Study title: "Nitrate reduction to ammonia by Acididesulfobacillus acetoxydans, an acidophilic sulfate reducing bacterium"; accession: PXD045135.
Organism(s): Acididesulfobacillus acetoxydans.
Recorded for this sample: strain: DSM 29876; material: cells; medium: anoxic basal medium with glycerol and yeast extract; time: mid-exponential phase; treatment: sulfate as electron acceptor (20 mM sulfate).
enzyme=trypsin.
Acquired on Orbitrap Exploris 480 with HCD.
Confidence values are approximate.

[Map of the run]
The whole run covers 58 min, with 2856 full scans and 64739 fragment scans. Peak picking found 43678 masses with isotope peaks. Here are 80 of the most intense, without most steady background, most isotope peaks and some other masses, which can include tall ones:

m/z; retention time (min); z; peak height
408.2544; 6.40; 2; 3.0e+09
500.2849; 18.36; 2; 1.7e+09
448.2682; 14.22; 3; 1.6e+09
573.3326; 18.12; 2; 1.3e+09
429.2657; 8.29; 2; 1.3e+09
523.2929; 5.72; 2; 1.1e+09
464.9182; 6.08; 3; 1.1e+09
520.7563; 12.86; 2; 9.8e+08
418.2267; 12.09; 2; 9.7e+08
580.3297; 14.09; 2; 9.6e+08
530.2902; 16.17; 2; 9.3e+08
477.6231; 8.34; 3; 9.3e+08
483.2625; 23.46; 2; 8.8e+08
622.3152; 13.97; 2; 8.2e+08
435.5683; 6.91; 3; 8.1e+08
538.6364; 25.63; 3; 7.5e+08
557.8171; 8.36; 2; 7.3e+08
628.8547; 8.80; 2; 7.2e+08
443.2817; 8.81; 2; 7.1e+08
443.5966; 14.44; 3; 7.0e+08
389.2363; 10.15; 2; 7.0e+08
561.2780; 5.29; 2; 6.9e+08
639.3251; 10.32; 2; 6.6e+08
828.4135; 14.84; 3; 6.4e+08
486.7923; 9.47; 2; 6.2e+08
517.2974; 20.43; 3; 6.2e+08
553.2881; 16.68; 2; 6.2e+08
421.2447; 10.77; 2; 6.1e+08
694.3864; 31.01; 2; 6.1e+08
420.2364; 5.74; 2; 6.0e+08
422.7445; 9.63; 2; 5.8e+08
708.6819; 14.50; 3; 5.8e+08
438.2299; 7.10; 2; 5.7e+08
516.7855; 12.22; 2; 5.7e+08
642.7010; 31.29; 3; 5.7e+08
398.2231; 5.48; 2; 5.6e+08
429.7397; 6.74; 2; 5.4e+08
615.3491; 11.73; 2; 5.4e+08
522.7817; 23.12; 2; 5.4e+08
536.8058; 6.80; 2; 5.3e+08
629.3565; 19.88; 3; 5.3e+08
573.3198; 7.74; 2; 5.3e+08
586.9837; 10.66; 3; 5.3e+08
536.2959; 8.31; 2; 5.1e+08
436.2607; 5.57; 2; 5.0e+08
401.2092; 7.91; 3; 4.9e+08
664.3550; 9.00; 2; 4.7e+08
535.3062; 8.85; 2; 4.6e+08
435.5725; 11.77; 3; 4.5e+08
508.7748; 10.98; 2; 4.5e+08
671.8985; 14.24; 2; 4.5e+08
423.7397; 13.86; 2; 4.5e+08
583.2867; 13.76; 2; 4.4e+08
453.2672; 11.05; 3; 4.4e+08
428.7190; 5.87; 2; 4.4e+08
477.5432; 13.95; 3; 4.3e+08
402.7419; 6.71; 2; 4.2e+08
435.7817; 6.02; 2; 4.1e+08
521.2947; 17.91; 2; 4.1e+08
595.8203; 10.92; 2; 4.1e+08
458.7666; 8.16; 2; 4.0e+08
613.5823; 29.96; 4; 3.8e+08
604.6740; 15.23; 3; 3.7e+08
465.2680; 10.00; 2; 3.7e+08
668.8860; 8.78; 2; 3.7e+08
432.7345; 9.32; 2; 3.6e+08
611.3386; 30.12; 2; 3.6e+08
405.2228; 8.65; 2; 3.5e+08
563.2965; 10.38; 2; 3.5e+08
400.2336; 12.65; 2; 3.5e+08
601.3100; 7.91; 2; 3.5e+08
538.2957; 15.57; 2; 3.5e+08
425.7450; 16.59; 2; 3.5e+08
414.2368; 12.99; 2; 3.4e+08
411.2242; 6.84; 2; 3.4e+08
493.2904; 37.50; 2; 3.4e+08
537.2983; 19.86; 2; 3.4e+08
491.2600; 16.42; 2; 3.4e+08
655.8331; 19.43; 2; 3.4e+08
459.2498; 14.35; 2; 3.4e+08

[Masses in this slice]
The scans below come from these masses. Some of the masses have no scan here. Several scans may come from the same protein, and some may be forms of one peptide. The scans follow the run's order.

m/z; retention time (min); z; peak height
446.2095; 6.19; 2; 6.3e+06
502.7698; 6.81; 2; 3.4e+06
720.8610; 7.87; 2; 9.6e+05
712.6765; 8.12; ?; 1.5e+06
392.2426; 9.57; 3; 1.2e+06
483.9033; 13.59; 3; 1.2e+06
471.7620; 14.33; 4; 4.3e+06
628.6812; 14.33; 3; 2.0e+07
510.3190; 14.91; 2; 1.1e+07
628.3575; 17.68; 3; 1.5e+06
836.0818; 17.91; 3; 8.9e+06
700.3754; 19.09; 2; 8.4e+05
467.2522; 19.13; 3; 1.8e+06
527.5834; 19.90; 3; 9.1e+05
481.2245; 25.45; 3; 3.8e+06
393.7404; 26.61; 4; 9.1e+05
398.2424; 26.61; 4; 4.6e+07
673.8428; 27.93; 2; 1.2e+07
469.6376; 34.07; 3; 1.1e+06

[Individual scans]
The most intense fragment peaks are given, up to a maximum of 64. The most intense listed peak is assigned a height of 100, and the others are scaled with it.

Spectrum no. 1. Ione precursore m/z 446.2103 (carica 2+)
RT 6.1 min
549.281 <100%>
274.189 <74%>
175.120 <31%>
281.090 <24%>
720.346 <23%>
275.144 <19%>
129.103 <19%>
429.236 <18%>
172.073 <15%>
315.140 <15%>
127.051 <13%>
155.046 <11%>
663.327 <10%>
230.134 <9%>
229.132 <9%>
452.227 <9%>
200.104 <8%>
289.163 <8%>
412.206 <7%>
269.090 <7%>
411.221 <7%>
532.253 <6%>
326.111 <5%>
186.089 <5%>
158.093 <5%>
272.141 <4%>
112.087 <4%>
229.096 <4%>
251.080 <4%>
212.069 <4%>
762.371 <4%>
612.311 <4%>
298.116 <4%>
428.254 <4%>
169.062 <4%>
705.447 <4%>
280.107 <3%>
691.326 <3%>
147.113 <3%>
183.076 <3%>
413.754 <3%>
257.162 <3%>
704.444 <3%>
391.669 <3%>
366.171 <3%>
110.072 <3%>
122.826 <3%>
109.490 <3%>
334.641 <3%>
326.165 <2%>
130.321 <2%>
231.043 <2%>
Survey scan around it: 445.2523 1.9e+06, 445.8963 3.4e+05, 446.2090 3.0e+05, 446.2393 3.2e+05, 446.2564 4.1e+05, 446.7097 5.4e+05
Matched peaks: 175.120 y1 +R, 289.163 y2 +N, 452.227 y3 +Y, 549.281 y4 +P, 275.144 y4 2+, 663.327 y5 +N, 720.346 y6 +G, 172.073 b2 +GN, 229.096 b3 +G, 158.093 y1-NH3, 532.253 y4-NH3, 155.046 b2-NH3, 212.069 b3-NH3, 326.111 b4-NH3, 112.087 imm. R-NH3
Leading candidate: GNGNPYNR - 99%

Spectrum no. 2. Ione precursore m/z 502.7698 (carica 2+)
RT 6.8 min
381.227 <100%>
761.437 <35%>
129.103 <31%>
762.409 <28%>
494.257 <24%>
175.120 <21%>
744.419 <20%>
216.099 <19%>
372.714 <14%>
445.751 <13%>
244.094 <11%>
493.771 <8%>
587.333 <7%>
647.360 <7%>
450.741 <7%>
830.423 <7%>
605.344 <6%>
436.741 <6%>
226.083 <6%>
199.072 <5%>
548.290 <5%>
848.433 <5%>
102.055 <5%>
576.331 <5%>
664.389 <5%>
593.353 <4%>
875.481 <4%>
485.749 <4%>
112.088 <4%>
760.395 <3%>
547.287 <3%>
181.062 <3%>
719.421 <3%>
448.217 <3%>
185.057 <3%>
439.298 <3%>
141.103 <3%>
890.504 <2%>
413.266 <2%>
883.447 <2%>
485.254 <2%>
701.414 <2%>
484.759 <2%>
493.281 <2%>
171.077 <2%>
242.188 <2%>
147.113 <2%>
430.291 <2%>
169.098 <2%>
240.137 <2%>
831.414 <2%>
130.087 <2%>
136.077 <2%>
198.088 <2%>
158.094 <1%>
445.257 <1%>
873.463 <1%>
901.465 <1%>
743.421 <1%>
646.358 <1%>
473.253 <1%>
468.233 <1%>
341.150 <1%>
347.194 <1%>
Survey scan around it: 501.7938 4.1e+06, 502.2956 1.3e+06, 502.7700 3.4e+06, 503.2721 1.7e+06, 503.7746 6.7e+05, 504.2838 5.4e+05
Matched peaks: 175.120 y1 +R, 430.291 y3 +VR, 593.353 y4 +Y, 664.389 y5 +A, 761.437 y6 +P, 381.227 y6 2+, 890.504 y7 +E, 445.751 y7 2+, 244.094 b2 +NE, 341.150 b3 +P, 830.423 b7, 158.094 y1-NH3, 413.266 y3-NH3, 576.331 y4-NH3, 647.360 y5-NH3, 744.419 y6-NH3, 372.714 y6-NH3 2+, 873.463 y7-NH3, 436.741 y7-H2O 2+, 226.083 b2-H2O, 216.099 a2, 493.771 precursor-H2O 2+, 494.257 precursor-NH3 2+, 141.103 internal PA-CO, 169.098 internal PA, 587.333 internal PAYVR, 102.055 imm. E, 112.088 imm. R-NH3, 136.077 imm. Y
Leading candidate: NEPAYVRR - 99%
Apparently also in the isolation window: IKNVVSGER [z=2] - 242.188 b2, 448.217 y4, 547.287 y5, 646.358 y6, 760.395 y7

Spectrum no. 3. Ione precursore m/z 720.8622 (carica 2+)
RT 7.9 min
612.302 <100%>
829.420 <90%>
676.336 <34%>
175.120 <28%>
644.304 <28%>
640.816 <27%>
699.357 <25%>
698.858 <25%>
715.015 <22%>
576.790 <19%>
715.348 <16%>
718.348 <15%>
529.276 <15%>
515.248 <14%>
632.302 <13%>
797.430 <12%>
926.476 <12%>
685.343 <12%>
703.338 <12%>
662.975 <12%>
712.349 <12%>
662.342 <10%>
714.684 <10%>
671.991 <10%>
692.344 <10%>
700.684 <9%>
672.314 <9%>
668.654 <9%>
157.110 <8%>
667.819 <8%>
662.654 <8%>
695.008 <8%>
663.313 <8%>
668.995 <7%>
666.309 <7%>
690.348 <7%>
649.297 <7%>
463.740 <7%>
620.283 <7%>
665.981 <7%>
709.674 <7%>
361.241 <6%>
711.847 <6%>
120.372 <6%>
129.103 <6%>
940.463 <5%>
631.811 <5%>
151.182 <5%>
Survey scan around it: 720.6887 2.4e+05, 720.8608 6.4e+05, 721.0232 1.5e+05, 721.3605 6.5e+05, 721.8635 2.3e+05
Matched peaks: -
Leading candidate: unknown

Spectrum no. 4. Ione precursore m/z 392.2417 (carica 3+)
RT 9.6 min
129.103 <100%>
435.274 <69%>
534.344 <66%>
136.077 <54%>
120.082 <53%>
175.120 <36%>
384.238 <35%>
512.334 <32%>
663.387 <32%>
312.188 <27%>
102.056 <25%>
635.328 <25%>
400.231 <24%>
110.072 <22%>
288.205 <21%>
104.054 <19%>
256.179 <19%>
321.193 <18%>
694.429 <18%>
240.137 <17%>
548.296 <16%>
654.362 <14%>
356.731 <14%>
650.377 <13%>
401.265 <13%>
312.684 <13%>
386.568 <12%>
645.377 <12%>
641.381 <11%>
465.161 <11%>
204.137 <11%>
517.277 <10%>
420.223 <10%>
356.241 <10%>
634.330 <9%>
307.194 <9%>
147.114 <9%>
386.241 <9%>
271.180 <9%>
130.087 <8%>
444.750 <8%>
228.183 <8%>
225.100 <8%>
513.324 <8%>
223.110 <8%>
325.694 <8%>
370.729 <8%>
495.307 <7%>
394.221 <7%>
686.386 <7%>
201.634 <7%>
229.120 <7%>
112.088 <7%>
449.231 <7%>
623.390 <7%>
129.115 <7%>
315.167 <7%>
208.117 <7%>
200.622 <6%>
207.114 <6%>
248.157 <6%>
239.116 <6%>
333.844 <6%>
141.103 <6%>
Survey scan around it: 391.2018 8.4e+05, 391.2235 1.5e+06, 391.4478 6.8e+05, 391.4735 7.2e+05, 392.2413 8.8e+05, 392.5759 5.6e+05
Matched peaks: 175.120 y1 +R, 288.205 y2 +I, 435.274 y3 +F, 534.344 y4 +V, 663.387 y5 +E, 256.179 b2 +RV, 384.238 b3 +Q, 512.334 b4 +K, 641.381 b5 +E, 321.193 b5 2+, 370.729 b6 2+ +V, 271.180 y2-NH3, 645.377 y5-H2O, 495.307 b4-NH3, 248.157 b4-NH3 2+, 312.188 b5-H2O 2+, 129.115 a1, 228.183 a2, 356.241 a3, 386.241 precursor-H2O 3+, 386.568 precursor-NH3 3+, 229.120 internal EV, 102.056 imm. E, 112.088 imm. R-NH3, 120.082 imm. F
Leading candidate: RVQKEVFIR - 99%

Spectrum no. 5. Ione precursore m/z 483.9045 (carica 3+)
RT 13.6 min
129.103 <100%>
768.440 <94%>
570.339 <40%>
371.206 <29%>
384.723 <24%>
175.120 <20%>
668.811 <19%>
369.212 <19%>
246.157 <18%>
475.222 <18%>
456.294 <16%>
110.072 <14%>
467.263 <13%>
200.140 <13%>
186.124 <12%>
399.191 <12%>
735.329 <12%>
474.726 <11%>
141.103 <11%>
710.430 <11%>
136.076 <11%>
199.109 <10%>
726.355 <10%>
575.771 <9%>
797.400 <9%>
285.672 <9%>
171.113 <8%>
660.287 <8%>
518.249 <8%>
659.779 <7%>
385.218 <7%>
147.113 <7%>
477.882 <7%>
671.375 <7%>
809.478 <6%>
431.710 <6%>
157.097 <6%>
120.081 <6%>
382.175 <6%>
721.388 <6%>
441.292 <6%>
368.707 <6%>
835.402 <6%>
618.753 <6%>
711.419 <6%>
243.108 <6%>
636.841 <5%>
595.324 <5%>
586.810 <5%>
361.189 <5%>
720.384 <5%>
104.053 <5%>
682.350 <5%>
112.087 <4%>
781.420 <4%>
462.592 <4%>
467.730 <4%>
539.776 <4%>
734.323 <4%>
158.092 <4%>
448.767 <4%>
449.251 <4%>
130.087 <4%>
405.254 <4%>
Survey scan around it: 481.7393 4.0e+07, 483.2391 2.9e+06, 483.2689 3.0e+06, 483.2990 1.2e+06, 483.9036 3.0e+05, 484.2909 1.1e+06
Matched peaks: 175.120 y1 +R, 246.157 y2 +A, 361.189 y3 +D, 726.355 y6 +HLD, 797.400 y7 +A, 467.730 y8 2+ +H, 518.249 y9 2+ +T, 575.771 y10 2+ +D, 668.811 y11 2+ +W, 158.092 y1-NH3, 660.287 y11-NH3 2+, 110.072 imm. H, 112.087 imm. R-NH3
Leading candidate: IWDTHAHLDDAR - 99%

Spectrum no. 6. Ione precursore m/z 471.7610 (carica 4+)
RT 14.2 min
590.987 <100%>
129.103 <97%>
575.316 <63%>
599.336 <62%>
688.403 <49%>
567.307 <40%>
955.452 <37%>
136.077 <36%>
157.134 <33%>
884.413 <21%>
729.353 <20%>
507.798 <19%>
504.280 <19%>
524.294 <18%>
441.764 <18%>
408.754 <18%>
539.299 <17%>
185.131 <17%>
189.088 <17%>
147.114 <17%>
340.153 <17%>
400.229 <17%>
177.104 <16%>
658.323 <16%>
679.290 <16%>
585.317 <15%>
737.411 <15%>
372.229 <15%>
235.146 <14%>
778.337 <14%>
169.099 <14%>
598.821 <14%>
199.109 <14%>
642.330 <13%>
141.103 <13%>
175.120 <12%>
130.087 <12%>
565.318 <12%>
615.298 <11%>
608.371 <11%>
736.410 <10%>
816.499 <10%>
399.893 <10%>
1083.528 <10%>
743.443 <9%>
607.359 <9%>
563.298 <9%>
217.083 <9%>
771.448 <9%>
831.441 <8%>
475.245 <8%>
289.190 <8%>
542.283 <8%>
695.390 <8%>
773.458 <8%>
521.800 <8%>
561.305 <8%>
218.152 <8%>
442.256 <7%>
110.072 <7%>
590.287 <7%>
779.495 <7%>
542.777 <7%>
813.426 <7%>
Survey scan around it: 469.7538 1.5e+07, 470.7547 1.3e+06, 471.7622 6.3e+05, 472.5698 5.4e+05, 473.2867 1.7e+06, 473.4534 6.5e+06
Matched peaks: 147.114 y1 +K, 218.152 y2 +A, 289.190 y3 +A, 504.280 y5 +SQ, 575.316 y6 +A, 688.403 y7 +I, 816.499 y8 +K, 408.754 y8 2+, 521.800 y10 2+ +PE, 565.318 y11 2+ +S, 524.294 y15 3+, 567.307 y16 3+ +E, 590.987 y17 3+ +A, 185.131 b2 +LA, 598.821 b11 2+, 129.103 y1-H2O, 130.087 y1-NH3, 157.134 a2
Leading candidate: LAEVRGESPEKIASQAAK - 99%
Apparently also in the isolation window: RPDGIVGMDYHR [z=3] - 175.120 y1, 475.245 y3, 539.299 b5, 695.390 b7, 778.337 y6

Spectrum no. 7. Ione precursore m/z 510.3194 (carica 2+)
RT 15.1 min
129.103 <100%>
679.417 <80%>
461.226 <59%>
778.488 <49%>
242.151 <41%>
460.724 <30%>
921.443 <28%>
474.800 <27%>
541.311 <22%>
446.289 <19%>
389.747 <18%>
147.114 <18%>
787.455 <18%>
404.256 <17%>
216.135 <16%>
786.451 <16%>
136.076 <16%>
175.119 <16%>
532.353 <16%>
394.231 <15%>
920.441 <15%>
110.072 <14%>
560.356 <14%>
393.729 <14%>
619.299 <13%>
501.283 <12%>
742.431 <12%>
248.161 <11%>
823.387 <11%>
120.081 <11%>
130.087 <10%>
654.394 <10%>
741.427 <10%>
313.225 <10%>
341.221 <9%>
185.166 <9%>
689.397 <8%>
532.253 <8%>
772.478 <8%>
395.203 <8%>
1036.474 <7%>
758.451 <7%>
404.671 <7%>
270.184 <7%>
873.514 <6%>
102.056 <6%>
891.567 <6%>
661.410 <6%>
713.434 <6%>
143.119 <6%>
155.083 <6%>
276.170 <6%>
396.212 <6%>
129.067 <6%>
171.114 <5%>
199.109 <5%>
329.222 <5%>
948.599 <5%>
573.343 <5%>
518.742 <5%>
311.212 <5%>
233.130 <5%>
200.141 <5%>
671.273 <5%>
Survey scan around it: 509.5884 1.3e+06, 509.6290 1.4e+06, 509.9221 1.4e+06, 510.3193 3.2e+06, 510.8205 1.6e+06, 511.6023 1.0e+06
Matched peaks: 147.114 y1 +K, 248.161 y2 +T, 404.256 y4 +GV, 532.353 y5 +K, 679.417 y6 +F, 778.488 y7 +V, 389.747 y7 2+, 891.567 y8 +L, 446.289 y8 2+, 948.599 y9 +G, 474.800 y9 2+, 129.067 b2 +AG, 242.151 b3 +L, 341.221 b4 +V, 772.478 b8, 873.514 b9 +T, 129.103 y1-H2O, 130.087 y1-NH3, 329.222 y3-H2O, 661.410 y6-H2O, 313.225 a4, 270.184 internal GLV, 120.081 imm. F
Leading candidate: AGLVFKGVTK - 99%
Apparently also in the isolation window: SKLYDPGFSHGYR [z=3] - 175.119 y1, 216.135 b2, 395.203 y3, 619.299 y5, 823.387 y7, 920.441 y8

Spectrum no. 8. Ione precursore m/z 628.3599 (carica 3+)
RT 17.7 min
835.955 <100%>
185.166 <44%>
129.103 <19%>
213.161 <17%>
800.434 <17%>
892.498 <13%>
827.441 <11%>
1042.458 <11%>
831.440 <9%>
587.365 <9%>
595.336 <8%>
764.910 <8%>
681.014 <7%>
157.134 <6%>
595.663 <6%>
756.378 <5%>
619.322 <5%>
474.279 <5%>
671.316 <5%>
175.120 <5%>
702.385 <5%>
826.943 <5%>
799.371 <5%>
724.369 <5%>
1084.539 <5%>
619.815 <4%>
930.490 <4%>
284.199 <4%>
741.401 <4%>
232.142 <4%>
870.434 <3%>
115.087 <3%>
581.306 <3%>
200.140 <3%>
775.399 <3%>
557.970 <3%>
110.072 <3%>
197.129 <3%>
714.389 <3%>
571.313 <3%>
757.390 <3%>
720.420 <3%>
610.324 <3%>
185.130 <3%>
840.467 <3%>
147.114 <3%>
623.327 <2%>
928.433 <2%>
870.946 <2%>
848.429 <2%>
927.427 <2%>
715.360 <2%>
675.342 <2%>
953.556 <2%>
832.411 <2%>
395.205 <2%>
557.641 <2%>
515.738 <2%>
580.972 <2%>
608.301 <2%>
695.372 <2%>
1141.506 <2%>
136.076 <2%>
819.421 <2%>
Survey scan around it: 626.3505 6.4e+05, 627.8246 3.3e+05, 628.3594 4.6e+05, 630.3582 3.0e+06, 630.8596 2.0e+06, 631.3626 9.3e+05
Matched peaks: 175.120 y1 +R, 232.142 y2 +G, 474.279 y4 +KN, 587.365 y5 +I, 702.385 y6 +D, 831.440 y7 +E, 930.490 y8 +V, 714.389 y12 2+, 764.910 y13 2+ +T, 800.434 y14 2+ +A, 835.955 y15 2+ +A, 557.641 y15 3+, 892.498 y16 2+ +I, 595.336 y16 3+, 213.161 b2 +VI, 284.199 b3 +A, 840.467 b8, 953.556 b9 +L, 826.943 y15-H2O 2+, 827.441 y15-NH3 2+, 185.166 a2, 157.134 internal IA-CO, 185.130 internal IA
Leading candidate: VIAATNRNLVEDIKNGR - 99%

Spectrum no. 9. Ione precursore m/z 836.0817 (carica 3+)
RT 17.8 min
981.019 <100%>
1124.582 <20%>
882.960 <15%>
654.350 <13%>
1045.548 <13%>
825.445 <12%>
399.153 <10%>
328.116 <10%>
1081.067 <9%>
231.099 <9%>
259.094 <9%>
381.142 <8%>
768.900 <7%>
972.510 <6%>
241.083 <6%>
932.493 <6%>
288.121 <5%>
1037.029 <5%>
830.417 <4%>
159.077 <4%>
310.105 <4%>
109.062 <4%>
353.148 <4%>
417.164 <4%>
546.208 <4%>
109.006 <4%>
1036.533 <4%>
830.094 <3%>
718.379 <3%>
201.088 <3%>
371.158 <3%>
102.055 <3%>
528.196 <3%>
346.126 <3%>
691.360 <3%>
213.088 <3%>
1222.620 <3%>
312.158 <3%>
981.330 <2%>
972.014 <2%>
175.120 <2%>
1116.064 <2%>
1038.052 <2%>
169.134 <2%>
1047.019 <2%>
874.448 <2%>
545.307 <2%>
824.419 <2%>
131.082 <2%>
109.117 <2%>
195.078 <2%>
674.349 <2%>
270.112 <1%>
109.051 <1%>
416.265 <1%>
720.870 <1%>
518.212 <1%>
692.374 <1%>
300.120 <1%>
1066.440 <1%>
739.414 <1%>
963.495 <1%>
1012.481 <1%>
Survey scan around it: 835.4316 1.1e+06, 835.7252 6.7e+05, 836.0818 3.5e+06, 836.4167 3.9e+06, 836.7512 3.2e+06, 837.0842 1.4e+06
Matched peaks: 175.120 y1 +R, 416.265 y3 +LQ, 545.307 y4 +E, 674.349 y5 +E, 1012.481 y8 +SNH, 1222.620 y10 +PI, 718.379 y12 2+ +GR, 768.900 y13 2+ +T, 825.445 y14 2+ +L, 882.960 y15 2+ +D, 932.493 y16 2+ +V, 981.019 y17 2+ +P, 1045.548 y18 2+ +E, 1081.067 y19 2+ +A, 1124.582 y20 2+ +S, 259.094 b2 +EE, 346.126 b3 +S, 417.164 b4 +A, 546.208 b5 +E, 874.448 y15-NH3 2+, 972.014 y17-H2O 2+, 972.510 y17-NH3 2+, 1036.533 y18-H2O 2+, 1037.029 y18-NH3 2+, 1116.064 y20-NH3 2+, 241.083 b2-H2O, 328.116 b3-H2O, 399.153 b4-H2O, 528.196 b5-H2O, 102.055 a1, 231.099 a2, 518.212 a5, 830.417 precursor-NH3 3+, 131.082 internal SA-CO, 159.077 internal SA, 201.088 internal AE, 270.112 internal ESA-H2O, 288.121 internal ESA, 312.158 internal PVD
Leading candidate: EESAEPVDLTGRPISNHEELQR - 99%

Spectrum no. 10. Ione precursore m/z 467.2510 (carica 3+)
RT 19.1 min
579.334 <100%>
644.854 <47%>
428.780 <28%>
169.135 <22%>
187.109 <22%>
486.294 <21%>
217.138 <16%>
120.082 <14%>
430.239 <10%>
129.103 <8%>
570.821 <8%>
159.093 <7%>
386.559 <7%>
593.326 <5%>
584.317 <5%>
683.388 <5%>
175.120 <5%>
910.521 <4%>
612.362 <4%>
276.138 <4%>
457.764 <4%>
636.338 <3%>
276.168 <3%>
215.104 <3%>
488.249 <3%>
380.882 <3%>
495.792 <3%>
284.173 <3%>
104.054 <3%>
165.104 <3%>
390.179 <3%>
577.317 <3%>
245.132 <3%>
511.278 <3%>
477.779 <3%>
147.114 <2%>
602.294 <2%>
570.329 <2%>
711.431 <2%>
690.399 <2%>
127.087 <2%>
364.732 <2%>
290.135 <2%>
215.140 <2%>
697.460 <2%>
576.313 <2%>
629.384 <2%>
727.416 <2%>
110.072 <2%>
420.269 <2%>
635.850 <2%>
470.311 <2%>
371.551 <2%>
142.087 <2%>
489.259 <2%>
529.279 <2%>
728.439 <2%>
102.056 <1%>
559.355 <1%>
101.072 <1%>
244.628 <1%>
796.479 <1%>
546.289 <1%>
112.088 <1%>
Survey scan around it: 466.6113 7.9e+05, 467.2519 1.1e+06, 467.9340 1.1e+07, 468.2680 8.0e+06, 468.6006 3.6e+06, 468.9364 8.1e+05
Matched peaks: 147.114 y1 +K, 284.173 y2 +H, 584.317 y5 +GKD, 683.388 y6 +V, 796.479 y7 +I, 910.521 y8 +N, 593.326 y10 2+ +FQ, 215.104 b2 +DV, 129.103 y1-H2O, 511.278 y9-NH3 2+, 187.109 a2, 101.072 imm. Q, 110.072 imm. H, 120.082 imm. F
Leading candidate: DVFQNIVGKDHK - 99%

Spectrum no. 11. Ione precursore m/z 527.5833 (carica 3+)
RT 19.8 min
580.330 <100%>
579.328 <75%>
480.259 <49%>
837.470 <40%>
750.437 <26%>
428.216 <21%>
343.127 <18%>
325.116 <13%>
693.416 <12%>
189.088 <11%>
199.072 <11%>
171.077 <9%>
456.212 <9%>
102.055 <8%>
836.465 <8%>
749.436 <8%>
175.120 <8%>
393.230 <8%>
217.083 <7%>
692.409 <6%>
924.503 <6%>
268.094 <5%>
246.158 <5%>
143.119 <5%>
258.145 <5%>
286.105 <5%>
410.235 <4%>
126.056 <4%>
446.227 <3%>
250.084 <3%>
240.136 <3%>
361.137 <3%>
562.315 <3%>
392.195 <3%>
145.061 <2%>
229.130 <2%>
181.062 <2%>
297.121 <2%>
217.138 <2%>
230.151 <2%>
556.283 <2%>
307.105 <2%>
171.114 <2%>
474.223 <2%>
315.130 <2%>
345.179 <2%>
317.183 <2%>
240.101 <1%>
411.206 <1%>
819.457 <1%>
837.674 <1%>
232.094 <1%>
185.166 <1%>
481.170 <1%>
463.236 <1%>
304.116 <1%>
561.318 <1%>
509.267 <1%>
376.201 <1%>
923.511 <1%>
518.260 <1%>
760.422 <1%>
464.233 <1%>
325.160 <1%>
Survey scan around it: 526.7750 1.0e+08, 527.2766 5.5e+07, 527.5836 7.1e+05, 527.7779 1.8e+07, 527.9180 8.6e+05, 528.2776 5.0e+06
Compared with scan 5, the neutral mass is about 131.04 Da heavier. Recurring here: scan 5's y1, y2 and y9 2+.
Matched peaks: 175.120 y1 +R, 246.158 y2 +A, 518.260 y9 2+, 229.130 y2-NH3, 217.138 a2
Leading candidate: MIWDTHAHLDDAR - 90%
Apparently also in the isolation window: ESSGIVSFAR [z=2] - 217.083 b2, 304.116 b3, 361.137 b4, 474.223 b5, 480.259 y4, 579.328 y5, 692.409 y6, 749.436 y7, 836.465 y8

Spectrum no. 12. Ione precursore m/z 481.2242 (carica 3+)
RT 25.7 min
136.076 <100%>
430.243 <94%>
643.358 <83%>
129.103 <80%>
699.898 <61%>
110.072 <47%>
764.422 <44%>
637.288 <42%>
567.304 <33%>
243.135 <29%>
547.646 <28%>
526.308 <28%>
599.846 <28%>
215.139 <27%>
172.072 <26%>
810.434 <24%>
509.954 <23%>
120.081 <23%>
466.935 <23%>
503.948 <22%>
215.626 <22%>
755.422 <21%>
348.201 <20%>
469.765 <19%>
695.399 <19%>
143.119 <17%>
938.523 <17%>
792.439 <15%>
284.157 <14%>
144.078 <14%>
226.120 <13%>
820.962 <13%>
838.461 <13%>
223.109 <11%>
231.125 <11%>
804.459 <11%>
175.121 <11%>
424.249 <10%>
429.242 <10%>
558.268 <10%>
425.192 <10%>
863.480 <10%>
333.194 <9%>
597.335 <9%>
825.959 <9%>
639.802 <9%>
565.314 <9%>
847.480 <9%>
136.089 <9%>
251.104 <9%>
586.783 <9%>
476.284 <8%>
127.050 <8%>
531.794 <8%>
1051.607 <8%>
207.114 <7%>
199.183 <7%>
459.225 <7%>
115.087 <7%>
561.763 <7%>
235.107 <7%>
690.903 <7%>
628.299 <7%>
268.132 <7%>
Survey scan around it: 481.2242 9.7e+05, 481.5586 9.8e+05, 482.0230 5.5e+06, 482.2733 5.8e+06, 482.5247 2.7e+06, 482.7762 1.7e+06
Matched peaks: -
Leading candidate: not identified
A peptide near this m/z would explain some peaks: NGLLELSFLKDKHPSAR [z=4] - 172.072 b2, 430.243 y4, 567.304 y5, 695.399 y6, 938.523 y8, 1051.607 y9

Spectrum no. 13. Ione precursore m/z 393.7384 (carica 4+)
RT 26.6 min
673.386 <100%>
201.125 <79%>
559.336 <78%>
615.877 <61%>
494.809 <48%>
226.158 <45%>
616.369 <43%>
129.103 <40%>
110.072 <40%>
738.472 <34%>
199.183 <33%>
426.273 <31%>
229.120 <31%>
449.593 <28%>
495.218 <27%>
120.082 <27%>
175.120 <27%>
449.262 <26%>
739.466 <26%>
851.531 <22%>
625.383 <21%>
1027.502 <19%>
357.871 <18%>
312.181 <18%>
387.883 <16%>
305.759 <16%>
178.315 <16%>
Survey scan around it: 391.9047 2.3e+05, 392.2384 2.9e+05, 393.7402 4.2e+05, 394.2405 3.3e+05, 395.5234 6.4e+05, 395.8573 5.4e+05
Matched peaks: -
Leading candidate: unidentified

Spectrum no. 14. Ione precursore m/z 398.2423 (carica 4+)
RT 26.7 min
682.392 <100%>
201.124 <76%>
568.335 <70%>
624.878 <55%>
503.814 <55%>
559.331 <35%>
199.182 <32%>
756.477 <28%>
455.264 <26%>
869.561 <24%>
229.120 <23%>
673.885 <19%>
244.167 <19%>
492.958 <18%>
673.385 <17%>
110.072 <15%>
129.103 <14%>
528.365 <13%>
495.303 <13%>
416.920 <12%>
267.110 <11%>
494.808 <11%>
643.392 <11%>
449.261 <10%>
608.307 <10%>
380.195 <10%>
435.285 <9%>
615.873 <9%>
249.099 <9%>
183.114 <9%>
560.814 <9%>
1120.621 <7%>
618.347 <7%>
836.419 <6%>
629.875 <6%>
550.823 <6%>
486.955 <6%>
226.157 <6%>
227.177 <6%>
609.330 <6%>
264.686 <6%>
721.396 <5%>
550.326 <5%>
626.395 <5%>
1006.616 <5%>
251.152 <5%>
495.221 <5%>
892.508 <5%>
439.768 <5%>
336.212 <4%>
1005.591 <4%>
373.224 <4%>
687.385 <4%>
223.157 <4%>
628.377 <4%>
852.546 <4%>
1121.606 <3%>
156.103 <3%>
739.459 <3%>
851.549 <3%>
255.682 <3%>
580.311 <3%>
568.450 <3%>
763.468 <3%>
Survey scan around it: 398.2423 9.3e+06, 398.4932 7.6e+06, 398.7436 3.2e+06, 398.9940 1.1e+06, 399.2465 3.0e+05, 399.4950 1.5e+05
Matched peaks: 244.167 y2 +PK, 528.365 y4 +RK, 264.686 y4 2+, 643.392 y5 +D, 756.477 y6 +L, 869.561 y7 +L, 435.285 y7 2+, 1006.616 y8 +H, 503.814 y8 2+, 336.212 y8 3+, 568.335 y9 2+ +E, 624.878 y10 2+ +I, 416.920 y10 3+, 682.392 y11 2+ +D, 455.264 y11 3+, 492.958 y12 3+ +L, 227.177 b2 +IL, 721.396 b6, 129.103 y1-H2O, 226.157 y2-H2O, 851.549 y7-H2O, 494.808 y8-H2O 2+, 495.303 y8-NH3 2+, 559.331 y9-H2O 2+, 615.873 y10-H2O 2+, 673.385 y11-H2O 2+, 199.182 a2, 201.124 internal LD-CO, 223.157 internal HL-CO, 229.120 internal LD, 249.099 internal EH-H2O, 251.152 internal HL, 267.110 internal EH, 380.195 internal IEH, 495.221 internal DIEH, 110.072 imm. H, 673.885 y11-H2O 2+ isotope
Leading candidate: ILDIEHLLDRKPK - 99%

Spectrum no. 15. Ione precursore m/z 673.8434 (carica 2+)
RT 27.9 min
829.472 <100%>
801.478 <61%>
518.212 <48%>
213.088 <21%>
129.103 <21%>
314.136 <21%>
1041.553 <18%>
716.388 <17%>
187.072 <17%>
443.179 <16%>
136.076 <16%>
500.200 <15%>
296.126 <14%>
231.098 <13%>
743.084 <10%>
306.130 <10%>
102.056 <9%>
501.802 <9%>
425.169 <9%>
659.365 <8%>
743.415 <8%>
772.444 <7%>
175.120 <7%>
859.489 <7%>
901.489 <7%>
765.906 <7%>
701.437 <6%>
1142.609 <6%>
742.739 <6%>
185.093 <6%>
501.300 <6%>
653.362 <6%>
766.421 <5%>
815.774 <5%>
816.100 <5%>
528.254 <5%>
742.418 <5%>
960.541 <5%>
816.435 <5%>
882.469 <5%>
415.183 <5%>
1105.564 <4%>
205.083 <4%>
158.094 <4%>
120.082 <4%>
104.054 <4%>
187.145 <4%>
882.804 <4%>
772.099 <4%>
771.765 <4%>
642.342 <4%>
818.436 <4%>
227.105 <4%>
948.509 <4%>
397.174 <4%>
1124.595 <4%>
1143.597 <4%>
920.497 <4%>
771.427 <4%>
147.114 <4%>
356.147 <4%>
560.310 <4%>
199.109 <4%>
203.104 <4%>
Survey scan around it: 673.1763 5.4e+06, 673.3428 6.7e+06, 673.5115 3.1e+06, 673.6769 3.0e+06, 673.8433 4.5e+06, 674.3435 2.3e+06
Matched peaks: 205.083 y2 +EG, 306.130 y3 +T, 518.212 y5 +PD, 659.365 b6, 716.388 b7 +G, 829.472 b8 +I, 1041.553 b10 +PD, 1142.609 b11 +T, 187.072 y2-H2O, 500.200 y5-H2O, 642.342 b6-NH3, 1124.595 b11-H2O, 158.094 a2, 801.478 a8, 296.126 internal PDT-H2O, 314.136 internal PDT, 443.179 internal PDTE, 102.056 imm. E, 120.082 imm. F
Leading candidate: NAGRLFGIPDTEG - 90%

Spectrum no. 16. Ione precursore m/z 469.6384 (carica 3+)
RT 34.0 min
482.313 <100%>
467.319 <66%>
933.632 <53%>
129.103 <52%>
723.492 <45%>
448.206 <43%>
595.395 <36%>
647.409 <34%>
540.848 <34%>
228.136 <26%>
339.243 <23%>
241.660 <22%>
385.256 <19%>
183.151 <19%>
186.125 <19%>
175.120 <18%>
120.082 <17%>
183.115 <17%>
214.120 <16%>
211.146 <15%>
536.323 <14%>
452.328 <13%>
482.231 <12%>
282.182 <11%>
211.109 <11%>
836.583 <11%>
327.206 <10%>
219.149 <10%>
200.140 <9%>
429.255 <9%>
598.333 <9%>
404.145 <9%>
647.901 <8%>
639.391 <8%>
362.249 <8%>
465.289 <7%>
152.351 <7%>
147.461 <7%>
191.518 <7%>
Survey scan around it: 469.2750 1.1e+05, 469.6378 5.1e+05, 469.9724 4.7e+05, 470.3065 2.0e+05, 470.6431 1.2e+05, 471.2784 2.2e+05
Matched peaks: 175.120 y1 +R, 385.256 y3 +PL, 482.313 y4 +P, 241.660 y4 2+, 595.395 y5 +L, 723.492 y6 +K, 362.249 y6 2+, 836.583 y7 +I, 933.632 y8 +P, 467.319 y8 2+, 540.848 y9 2+ +F, 647.409 y11 2+ +NV, 228.136 b2 +LN, 327.206 b3 +V, 465.289 y4-NH3, 211.109 b2-NH3, 200.140 a2, 183.151 internal PI-CO, 186.125 internal NV-CO, 211.146 internal PI, 214.120 internal NV, 339.243 internal PIK, 452.328 internal PIKL, 120.082 imm. F
Leading candidate: LNVFPIKLPPLR - 99%

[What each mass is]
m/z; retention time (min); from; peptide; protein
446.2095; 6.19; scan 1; GNGNPYNR; NTF2-like domain protein (A0A8S0VXC6)
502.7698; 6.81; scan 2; NEPAYVRR; Tat-linked quality control protein TatD (A0A8S0WE54)
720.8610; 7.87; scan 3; no label; -
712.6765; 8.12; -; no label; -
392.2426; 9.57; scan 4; RVQKEVFIR; Tat-linked quality control protein TatD (A0A8S0WE54)
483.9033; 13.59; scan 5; IWDTHAHLDDAR; Tat-linked quality control protein TatD (A0A8S0WE54)
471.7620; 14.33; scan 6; LAEVRGESPEKIASQAAK; Tat-linked quality control protein TatD (A0A8S0WE54)
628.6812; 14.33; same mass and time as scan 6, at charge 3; LAEVRGESPEKIASQAAK; Tat-linked quality control protein TatD (A0A8S0WE54)
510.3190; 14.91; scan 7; AGLVFKGVTK; ABC transporter (A0A8S0Y4S8)
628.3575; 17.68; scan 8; VIAATNRNLVEDIKNGR; RNA polymerase sigma factor 54 interaction domain protein (A0A8S0Y0M9)
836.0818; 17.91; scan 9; EESAEPVDLTGRPISNHEELQR; NTF2-like domain protein (A0A8S0VXC6)
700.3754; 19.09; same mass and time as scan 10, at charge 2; DVFQNIVGKDHK; RNA polymerase sigma factor 54 interaction domain protein (A0A8S0Y0M9)
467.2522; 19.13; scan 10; DVFQNIVGKDHK; RNA polymerase sigma factor 54 interaction domain protein (A0A8S0Y0M9)
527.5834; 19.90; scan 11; MIWDTHAHLDDAR; Tat-linked quality control protein TatD (A0A8S0WE54)
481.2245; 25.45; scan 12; no label; -
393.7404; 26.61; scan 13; no label; -
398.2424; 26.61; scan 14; ILDIEHLLDRKPK; ABC transporter (A0A8S0Y4S8)
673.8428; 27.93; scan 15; NAGRLFGIPDTEG; Tat-linked quality control protein TatD (A0A8S0WE54)
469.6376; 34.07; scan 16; LNVFPIKLPPLR; RNA polymerase sigma factor 54 interaction domain protein (A0A8S0Y0M9)

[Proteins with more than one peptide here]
- Scans 1 and 9: 2 peptides of NTF2-like domain protein (DEACI_2452, A0A8S0VXC6). These scans cover residues 122-129 and 137-158 of its 325 residues.
- Scans 2, 4, 5, 6, 11 and 15: 6 peptides of Tat-linked quality control protein TatD (DEACI_0506, A0A8S0WE54). These scans cover residues 1-13, 105-113, 216-223 and 228-258 of its 258 residues.
- Scans 7 and 14: 2 peptides of ABC transporter (DEACI_4028, A0A8S0Y4S8). These scans cover residues 2-11 and 120-132 of its 366 residues.
- Scans 8, 10 and 16: 3 peptides of RNA polymerase sigma factor 54 interaction domain protein (DEACI_4130, A0A8S0Y0M9). These scans cover residues 132-143, 273-289 and 298-309 of its 437 residues.